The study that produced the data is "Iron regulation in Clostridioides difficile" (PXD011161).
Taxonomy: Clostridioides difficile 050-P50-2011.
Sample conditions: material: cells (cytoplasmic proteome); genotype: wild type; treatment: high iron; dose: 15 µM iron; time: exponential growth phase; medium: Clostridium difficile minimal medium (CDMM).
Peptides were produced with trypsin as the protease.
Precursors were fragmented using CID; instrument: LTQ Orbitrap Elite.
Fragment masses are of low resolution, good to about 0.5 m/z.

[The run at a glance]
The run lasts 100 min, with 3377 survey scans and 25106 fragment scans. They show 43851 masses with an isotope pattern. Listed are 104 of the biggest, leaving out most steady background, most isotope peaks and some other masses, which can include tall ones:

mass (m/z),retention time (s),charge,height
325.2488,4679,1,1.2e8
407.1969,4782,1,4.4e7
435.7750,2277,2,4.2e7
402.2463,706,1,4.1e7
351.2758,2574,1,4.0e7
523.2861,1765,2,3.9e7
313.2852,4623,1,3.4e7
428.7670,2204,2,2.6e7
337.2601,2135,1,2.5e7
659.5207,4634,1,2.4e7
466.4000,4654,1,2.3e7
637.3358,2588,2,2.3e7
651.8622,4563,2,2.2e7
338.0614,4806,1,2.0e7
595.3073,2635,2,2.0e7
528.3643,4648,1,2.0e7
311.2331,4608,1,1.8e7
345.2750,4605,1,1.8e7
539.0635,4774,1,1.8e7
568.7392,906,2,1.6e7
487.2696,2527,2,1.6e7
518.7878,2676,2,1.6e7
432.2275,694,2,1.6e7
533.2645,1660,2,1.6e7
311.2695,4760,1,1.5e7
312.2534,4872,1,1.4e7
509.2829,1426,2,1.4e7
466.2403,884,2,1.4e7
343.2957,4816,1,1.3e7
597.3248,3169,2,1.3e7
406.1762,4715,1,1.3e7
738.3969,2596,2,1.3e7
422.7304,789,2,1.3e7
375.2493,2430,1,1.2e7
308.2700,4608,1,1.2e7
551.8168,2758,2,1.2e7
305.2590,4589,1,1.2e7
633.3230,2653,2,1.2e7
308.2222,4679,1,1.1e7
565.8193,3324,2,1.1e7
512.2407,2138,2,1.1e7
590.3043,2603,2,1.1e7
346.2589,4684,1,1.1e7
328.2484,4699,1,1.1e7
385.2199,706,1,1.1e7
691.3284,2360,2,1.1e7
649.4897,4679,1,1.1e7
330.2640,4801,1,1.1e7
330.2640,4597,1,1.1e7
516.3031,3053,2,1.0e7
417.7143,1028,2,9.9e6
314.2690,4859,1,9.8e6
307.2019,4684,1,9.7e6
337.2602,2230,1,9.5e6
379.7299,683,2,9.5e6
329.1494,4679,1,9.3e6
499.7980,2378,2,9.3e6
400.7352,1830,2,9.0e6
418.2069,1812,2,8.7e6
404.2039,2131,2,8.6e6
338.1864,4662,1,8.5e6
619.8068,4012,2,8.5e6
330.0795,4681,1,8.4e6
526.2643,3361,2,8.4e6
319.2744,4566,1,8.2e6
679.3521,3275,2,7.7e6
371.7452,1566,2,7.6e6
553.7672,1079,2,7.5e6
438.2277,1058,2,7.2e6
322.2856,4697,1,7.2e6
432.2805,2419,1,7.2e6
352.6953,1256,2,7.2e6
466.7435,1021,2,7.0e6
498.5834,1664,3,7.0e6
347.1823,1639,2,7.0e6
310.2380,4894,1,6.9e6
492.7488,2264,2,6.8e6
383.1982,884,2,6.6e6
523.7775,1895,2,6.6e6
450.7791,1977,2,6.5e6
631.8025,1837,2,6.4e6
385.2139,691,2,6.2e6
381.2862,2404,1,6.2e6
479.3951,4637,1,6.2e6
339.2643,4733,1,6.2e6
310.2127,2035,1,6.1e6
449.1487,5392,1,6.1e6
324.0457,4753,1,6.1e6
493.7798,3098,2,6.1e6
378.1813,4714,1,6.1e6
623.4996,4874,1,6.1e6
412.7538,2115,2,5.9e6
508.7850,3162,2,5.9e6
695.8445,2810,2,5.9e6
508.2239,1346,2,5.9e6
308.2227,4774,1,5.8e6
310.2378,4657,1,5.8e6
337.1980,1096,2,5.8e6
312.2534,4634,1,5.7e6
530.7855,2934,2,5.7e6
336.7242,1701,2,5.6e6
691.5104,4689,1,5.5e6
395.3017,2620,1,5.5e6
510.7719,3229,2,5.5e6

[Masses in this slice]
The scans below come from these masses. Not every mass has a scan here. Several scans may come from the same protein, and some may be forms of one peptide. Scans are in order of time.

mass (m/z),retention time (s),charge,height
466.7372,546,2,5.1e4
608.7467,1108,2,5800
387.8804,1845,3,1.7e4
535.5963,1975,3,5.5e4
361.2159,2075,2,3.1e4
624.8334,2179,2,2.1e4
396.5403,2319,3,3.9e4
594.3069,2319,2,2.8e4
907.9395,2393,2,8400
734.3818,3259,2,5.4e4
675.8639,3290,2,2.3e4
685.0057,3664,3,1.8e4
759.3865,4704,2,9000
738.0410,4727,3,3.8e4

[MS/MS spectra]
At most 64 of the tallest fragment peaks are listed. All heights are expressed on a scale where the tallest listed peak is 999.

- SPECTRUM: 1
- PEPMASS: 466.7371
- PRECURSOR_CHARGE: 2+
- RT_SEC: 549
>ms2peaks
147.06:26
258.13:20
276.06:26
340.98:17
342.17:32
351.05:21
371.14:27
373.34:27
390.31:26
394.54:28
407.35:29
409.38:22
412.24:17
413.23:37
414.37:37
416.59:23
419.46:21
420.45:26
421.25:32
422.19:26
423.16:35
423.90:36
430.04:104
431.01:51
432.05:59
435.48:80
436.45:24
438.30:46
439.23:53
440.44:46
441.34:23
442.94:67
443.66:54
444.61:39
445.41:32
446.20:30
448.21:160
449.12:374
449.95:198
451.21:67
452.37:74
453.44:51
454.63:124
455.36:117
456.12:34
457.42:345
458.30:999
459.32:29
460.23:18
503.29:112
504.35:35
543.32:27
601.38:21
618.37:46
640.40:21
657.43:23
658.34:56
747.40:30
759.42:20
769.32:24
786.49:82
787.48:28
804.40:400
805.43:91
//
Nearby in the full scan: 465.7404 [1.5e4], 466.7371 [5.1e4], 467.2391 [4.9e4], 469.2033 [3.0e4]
Peak assignments: 147.06 y1 +K, 390.31 y3 +NE, 503.29 y4 +I, 618.37 y5 +D, 747.40 y6 +E, 804.40 y7 +G, 543.32 b5, 657.43 b6 +N, 786.49 b7 +E, 258.13 y2-H2O, 412.24 b4-H2O, 413.23 b4-NH3, 640.40 b6-NH3, 769.32 b7-NH3, 457.42 precursor-H2O 2+, 504.35 y4 isotope, 787.48 b7 isotope, 805.43 y7 isotope
Candidate: KGEDINEK (99%)
Protein: ChW repeat-/cell adhesion domain-containing transglutaminase-like protease (PDLFYP43_01821, A0A6N2Z5G7)

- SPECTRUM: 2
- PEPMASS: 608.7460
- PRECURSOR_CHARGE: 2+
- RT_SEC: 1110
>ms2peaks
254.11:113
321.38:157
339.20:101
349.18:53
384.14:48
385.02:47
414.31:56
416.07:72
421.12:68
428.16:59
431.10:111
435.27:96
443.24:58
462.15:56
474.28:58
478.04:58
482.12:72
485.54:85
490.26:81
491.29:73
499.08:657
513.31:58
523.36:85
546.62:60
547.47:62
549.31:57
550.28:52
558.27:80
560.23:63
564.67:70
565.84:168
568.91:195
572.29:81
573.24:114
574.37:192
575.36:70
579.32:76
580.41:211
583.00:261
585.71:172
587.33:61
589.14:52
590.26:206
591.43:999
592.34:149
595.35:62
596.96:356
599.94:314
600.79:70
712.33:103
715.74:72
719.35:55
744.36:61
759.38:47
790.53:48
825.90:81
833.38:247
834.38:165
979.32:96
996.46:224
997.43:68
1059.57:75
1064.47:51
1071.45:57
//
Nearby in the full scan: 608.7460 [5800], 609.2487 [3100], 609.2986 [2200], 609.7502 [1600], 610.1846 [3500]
Peak assignments: 490.26 y4, 719.35 y6 +DN, 833.38 y7 +N, 996.46 y8 +Y, 499.08 y8 2+, 580.41 y9 2+ +Y, 384.14 b3 +GYY, 587.33 y5-NH3, 979.32 y8-NH3, 595.35 b5-H2O, 599.94 precursor-H2O 2+, 834.38 y7 isotope, 997.43 y8 isotope
Candidate: GYYNDNDNNK (98%)
Protein: Penicillin-binding protein 1A (KRQ00_001019, A0A9P3YMI5)

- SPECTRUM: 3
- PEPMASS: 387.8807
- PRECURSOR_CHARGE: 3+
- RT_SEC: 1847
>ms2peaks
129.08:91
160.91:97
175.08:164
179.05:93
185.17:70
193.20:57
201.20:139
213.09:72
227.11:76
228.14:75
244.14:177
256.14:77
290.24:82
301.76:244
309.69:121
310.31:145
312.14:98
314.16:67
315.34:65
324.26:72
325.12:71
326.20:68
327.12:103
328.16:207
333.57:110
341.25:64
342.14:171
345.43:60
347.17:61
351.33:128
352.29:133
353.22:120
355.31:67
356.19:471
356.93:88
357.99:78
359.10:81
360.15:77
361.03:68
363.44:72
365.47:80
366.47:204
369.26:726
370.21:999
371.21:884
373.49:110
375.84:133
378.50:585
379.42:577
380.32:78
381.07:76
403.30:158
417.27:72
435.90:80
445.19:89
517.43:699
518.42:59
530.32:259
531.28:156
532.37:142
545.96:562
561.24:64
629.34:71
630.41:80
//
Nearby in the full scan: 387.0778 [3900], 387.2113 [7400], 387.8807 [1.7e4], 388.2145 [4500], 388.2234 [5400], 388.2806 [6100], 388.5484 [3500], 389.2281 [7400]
Peak assignments: 175.08 y1 +R, 403.30 y3 +EV, 545.96 y9 2+, 129.08 b2 +AG, 630.41 b6, 445.19 b8 2+ +EE, 517.43 y8 2+ or b5
Candidate: AGYKPIEEVR (99%)
Protein: Copper-exporting P-type ATPase (CD630_21150, Q185Q4)

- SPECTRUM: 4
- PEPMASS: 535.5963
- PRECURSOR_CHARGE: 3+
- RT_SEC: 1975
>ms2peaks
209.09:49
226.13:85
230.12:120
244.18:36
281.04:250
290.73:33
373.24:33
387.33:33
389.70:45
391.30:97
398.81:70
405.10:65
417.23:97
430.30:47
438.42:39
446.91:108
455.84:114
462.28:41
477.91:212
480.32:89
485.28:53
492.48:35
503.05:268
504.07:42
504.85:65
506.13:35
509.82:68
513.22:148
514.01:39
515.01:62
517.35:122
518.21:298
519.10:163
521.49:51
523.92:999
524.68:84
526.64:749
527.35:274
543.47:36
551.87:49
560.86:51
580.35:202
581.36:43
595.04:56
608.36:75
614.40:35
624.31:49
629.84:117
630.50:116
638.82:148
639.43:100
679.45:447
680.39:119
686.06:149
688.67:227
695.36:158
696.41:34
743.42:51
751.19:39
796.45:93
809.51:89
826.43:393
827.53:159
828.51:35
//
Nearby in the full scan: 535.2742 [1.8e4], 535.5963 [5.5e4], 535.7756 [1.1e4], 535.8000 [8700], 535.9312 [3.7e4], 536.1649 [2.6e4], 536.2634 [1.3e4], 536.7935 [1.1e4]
Peak assignments: 417.23 y3 +NQR, 580.35 y4 +Y, 796.45 y6 +TD, 398.81 y6 2+, 560.86 y9 2+ +PLN, 638.82 y10 2+ +R, 688.67 y11 2+ +V, 230.12 b2 +DN, 485.28 b4 +VR, 809.51 b7 +PLN, 513.22 b9 2+ +TD, 595.04 b10 2+ +Y, 679.45 y11-H2O 2+, 446.91 b8-H2O 2+ or y7-H2O 2+, 455.84 y7 2+ or b8 2+, 695.36 y5 or b6, 581.36 y4 isotope
Candidate: DNVRPLNTDYNQR (99%)
Protein: Penicillin-binding protein 1A (KRQ00_001019, A0A9P3YMI5)

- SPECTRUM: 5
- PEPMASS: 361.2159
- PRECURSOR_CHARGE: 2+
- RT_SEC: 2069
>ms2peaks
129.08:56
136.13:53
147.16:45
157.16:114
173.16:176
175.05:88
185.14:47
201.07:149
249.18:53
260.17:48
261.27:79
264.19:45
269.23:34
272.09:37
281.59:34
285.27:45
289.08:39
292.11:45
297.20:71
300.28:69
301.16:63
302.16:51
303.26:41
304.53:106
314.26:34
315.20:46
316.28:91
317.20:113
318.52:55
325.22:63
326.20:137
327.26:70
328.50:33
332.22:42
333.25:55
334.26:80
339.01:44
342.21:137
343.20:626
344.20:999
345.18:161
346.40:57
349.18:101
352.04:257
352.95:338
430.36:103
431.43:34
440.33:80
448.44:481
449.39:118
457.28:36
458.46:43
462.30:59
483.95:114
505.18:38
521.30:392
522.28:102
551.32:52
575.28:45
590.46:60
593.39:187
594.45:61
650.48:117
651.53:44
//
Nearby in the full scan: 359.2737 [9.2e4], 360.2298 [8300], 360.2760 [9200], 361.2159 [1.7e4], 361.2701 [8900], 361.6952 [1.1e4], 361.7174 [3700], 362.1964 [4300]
Peak assignments: 147.16 y1 +K, 260.17 y2 +I, 430.36 y4 +GI, 593.39 y5 +Y, 650.48 y6 +G, 292.11 b3 +AGY, 349.18 b4 +G, 462.30 b5 +I, 575.28 b6 +I, 264.19 a3, 352.04 precursor-H2O 2+, 136.13 Imm-Y, 431.43 y4 isotope, 594.45 y5 isotope, 651.53 y6 isotope
Candidate: AGYGIIK (98%)
Protein: Copper-exporting P-type ATPase (CD630_21150, Q185Q4)

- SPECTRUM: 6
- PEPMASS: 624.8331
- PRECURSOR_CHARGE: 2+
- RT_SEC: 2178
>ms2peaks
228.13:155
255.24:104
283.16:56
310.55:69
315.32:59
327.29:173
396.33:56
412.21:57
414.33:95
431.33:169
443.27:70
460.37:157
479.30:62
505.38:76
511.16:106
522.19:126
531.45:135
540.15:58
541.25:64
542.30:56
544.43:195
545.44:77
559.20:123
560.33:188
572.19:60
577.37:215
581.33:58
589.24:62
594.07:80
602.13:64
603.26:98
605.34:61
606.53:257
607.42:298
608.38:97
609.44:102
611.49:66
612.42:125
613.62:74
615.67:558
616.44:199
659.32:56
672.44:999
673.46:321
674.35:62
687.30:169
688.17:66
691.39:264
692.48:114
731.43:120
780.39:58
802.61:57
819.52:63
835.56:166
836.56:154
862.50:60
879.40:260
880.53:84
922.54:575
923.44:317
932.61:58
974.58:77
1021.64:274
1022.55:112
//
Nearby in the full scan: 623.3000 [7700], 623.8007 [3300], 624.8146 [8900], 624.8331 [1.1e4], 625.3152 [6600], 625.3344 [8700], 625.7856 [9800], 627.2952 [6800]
Peak assignments: 672.44 y6, 835.56 y7 +Y, 414.33 b4, 577.37 b5 +Y, 691.39 b6 +N, 228.13 y2-H2O, 443.27 y4-H2O, 932.61 y8-H2O, 396.33 b4-H2O, 559.20 b5-H2O, 560.33 b5-NH3, 615.67 precursor-H2O 2+, 673.46 y6 isotope, 692.48 b6 isotope
Candidate: ANIDYNPSKVK (55%) or none of these (45%)
Protein: a variant or close relative of Copper-exporting P-type ATPase (CD630_21150, Q185Q4), if the peptide is right

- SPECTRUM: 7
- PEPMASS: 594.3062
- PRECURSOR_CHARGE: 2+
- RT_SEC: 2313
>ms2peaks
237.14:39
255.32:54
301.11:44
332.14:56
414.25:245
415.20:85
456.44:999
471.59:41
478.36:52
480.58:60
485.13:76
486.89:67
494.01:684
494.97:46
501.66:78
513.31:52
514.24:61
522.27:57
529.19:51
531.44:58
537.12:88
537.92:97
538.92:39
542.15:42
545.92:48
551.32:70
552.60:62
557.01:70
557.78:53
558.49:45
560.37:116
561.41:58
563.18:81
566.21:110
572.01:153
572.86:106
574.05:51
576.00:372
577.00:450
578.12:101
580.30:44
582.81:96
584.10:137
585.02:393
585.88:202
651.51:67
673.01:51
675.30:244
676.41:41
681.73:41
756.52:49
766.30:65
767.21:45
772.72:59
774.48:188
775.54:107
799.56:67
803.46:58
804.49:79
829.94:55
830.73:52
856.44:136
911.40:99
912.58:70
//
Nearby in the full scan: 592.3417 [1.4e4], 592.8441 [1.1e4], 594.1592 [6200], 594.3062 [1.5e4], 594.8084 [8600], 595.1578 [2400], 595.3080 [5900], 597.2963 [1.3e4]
Peak assignments: 332.14 y3 +ANK, 560.37 y5 +ID, 675.30 y6 +D, 774.48 y7 +V, 911.40 y8 +H, 456.44 y8 2+, 537.92 y9 2+ +Y, 414.25 b3 +LYH, 513.31 b4 +V, 856.44 b7 +DID, 585.02 precursor-H2O 2+, 415.20 b3 isotope, 676.41 y6 isotope, 775.54 y7 isotope, 912.58 y8 isotope
Candidate: LYHVDIDANK (99%)
Protein: ChW repeat-/cell adhesion domain-containing transglutaminase-like protease (PDLFYP43_01821, A0A6N2Z5G7)

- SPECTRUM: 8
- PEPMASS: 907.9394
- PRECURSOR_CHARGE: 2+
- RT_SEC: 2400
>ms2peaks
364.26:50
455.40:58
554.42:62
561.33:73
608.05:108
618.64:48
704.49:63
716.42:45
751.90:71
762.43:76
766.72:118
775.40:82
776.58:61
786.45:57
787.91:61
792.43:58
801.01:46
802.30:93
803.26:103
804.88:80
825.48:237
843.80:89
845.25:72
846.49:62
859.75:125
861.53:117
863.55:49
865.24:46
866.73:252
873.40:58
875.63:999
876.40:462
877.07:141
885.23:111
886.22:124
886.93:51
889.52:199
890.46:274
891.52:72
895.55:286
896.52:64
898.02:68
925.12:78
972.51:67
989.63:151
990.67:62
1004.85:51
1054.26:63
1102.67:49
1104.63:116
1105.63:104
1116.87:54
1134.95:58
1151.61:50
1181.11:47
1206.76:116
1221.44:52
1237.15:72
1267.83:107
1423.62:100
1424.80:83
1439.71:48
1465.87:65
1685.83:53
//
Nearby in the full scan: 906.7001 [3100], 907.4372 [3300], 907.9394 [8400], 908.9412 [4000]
Peak assignments: 561.33 y5, 861.53 y8 +SVN, 989.63 y9 +Q, 1104.63 y10 +D, 1267.83 y11 +Y, 1423.62 y13 +GV, 1685.83 y15 +M(ox)D, 843.80 y15 2+, 825.48 b7, 972.51 y9-NH3, 990.67 y9 isotope, 1424.80 y13 isotope
Candidate: KM(ox)DGVYDQSVNIATEK via the M+1 peak (80%) or none of these (20%)
Protein: Copper-exporting P-type ATPase (CD630_21150, Q185Q4), if the peptide is right

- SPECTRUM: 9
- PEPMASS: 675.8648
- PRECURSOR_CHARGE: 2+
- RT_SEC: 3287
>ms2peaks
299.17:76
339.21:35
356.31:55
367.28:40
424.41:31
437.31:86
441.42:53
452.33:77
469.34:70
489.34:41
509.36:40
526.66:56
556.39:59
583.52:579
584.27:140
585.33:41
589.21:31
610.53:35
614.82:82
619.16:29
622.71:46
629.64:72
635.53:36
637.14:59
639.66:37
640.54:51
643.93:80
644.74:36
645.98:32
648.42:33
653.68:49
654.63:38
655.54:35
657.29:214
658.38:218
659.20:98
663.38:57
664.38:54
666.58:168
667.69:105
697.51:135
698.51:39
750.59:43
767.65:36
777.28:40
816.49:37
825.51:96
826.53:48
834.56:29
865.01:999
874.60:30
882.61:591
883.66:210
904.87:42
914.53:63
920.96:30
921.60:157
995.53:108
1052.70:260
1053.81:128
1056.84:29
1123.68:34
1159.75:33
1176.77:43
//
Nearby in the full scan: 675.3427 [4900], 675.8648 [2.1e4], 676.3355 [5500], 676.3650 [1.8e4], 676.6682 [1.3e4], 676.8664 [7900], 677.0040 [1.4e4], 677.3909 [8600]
Peak assignments: 437.31 y3 +YVR, 584.27 y4 +M(ox), 697.51 y5 +I, 825.51 y6 +Q, 882.61 y7 +G, 995.53 y8 +L, 1052.70 y9 +G, 583.52 y10 2+ +I, 299.17 b3 +ANI, 356.31 b4 +G, 469.34 b5 +L, 767.65 b8 +GQI, 914.53 b9 +M(ox), 1176.77 b11 +YV, 339.21 b4-NH3, 452.33 b5-NH3, 509.36 b6-NH3, 750.59 b8-NH3, 1159.75 b11-NH3, 441.42 a5, 585.33 y4 isotope, 698.51 y5 isotope, 826.53 y6 isotope, 883.66 y7 isotope, 1053.81 y9 isotope
Candidate: ANIGLGQIM(ox)YVR (99%)
Protein: ChW repeat-/cell adhesion domain-containing transglutaminase-like protease (PDLFYP43_01821, A0A6N2Z5G7)

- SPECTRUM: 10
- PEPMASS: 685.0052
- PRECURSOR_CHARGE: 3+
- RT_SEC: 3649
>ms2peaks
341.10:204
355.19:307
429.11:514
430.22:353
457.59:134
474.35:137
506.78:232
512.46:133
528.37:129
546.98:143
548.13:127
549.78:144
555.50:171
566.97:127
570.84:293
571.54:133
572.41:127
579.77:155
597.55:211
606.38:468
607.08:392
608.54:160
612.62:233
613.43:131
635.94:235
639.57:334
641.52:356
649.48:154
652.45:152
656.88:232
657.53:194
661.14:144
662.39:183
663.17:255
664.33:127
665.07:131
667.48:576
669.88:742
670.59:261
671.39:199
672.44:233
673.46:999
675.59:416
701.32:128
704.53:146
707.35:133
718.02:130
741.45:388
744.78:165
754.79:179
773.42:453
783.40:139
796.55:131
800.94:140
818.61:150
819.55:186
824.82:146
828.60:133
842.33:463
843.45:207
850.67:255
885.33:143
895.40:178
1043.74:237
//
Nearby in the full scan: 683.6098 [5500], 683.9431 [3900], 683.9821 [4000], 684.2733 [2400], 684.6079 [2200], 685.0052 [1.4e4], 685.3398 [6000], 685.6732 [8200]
Peak assignments: 741.45 y6, 842.33 y7 +T, 528.37 b5, 641.52 b6 +L, 506.78 b10 2+, 570.84 b11 2+ +Q, 656.88 b13 2+ +AT, 895.40 y8-H2O, 606.38 y11 2+ or b12 2+, 843.45 y7 isotope
Candidate: LSQAQLNSVAQATADFM(ox)NK (90%)
Protein: ChW repeat-/cell adhesion domain-containing transglutaminase-like protease (PDLFYP43_01821, A0A6N2Z5G7)

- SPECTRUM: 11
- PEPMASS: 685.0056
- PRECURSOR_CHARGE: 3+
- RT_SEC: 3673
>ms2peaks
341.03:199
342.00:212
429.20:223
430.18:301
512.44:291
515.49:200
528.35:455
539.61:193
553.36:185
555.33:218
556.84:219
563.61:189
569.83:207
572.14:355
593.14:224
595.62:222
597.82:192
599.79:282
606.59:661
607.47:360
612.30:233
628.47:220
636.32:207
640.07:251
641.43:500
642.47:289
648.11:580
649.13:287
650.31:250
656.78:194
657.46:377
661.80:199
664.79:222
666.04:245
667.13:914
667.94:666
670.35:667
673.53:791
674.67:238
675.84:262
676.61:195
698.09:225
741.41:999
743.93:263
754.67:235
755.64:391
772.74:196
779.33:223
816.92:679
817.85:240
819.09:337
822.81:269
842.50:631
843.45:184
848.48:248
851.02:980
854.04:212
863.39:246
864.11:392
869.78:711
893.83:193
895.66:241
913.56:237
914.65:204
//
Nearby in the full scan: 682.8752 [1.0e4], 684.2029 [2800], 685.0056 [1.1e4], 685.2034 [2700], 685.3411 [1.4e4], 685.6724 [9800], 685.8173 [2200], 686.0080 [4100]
Same precursor as scan 10 and at about the same time. The peaks in common include scan 10's b5, b6 and y6.
Peak assignments: 555.33 y4, 670.35 y5 +D, 741.41 y6 +A, 913.56 y8 +AT, 556.84 y10 2+ +AQ, 528.35 b5, 641.43 b6 +L, 648.11 b13-H2O 2+, 606.59 y11 2+ or b12 2+, 842.50 b8 or y7
Candidate: LSQAQLNSVAQATADFM(ox)NK (99%)
Protein: ChW repeat-/cell adhesion domain-containing transglutaminase-like protease (PDLFYP43_01821, A0A6N2Z5G7)

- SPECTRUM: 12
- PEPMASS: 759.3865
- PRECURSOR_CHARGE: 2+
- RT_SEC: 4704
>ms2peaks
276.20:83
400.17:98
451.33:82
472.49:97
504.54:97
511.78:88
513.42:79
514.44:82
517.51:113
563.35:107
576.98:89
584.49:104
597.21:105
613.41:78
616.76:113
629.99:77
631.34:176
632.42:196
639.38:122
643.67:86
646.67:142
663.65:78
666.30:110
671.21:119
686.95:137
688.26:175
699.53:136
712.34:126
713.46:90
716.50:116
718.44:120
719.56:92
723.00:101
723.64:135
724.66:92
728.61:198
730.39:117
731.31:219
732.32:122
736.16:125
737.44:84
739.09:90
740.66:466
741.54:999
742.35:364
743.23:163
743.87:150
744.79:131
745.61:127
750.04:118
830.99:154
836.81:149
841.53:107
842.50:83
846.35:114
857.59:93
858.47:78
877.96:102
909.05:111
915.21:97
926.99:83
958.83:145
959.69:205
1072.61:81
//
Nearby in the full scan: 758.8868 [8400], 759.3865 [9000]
Peak assignments: no assignments
Candidate: none found

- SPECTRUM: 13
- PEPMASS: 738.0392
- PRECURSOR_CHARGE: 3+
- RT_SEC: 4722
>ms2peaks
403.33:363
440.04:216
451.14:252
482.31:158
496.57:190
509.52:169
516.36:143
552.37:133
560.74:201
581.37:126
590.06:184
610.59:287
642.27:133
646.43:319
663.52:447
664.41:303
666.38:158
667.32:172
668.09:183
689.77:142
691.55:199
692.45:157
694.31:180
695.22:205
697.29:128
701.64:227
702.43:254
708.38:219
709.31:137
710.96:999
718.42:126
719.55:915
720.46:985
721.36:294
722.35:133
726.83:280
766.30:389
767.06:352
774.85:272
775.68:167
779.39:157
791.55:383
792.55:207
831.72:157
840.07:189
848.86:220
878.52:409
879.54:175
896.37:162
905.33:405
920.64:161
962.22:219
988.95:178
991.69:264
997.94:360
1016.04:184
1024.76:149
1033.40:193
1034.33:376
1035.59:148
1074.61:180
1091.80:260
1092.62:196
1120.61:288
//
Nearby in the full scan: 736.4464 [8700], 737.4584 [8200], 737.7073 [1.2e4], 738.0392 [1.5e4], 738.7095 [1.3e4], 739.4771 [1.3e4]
Peak assignments: no assignments
Candidate: unknown

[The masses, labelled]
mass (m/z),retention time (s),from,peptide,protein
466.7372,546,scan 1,KGEDINEK,ChW repeat-/cell adhesion domain-containing transglutaminase-like protease (A0A6N2Z5G7)
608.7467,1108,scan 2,GYYNDNDNNK,Penicillin-binding protein 1A (A0A9P3YMI5)
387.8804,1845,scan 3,AGYKPIEEVR,Copper-exporting P-type ATPase (Q185Q4)
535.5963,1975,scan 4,DNVRPLNTDYNQR,Penicillin-binding protein 1A (A0A9P3YMI5)
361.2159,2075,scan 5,AGYGIIK,Copper-exporting P-type ATPase (Q185Q4)
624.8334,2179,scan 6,ANIDYNPSKVK (uncertain),"a variant or close relative of Copper-exporting P-type ATPase (Q185Q4), if the peptide is right"
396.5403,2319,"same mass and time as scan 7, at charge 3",LYHVDIDANK,ChW repeat-/cell adhesion domain-containing transglutaminase-like protease (A0A6N2Z5G7)
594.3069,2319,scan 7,LYHVDIDANK,ChW repeat-/cell adhesion domain-containing transglutaminase-like protease (A0A6N2Z5G7)
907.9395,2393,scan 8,KM(ox)DGVYDQSVNIATEK via the M+1 peak (uncertain),"Copper-exporting P-type ATPase (Q185Q4), if the peptide is right"
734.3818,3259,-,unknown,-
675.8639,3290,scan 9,ANIGLGQIM(ox)YVR,ChW repeat-/cell adhesion domain-containing transglutaminase-like protease (A0A6N2Z5G7)
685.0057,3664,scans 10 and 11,LSQAQLNSVAQATADFM(ox)NK,ChW repeat-/cell adhesion domain-containing transglutaminase-like protease (A0A6N2Z5G7)
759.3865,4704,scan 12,unknown,-
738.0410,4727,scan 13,unknown,-

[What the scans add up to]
- Scans 1, 7, 9, 10 and 11: 4 peptides of ChW repeat-/cell adhesion domain-containing transglutaminase-like protease (PDLFYP43_01821, A0A6N2Z5G7). These scans cover residues 54-72, 159-168, 232-239 and 340-351 of its 353 residues.
- Scans 2 and 4: 2 peptides of Penicillin-binding protein 1A (KRQ00_001019, A0A9P3YMI5). These scans cover residues 2-11 and 69-81 of its 338 residues.
- Scans 3 and 5: 2 peptides of Copper-exporting P-type ATPase (CD630_21150, Q185Q4). These scans cover residues 67-73 and 139-148 of its 833 residues. Scans 6 and 8 may belong here too.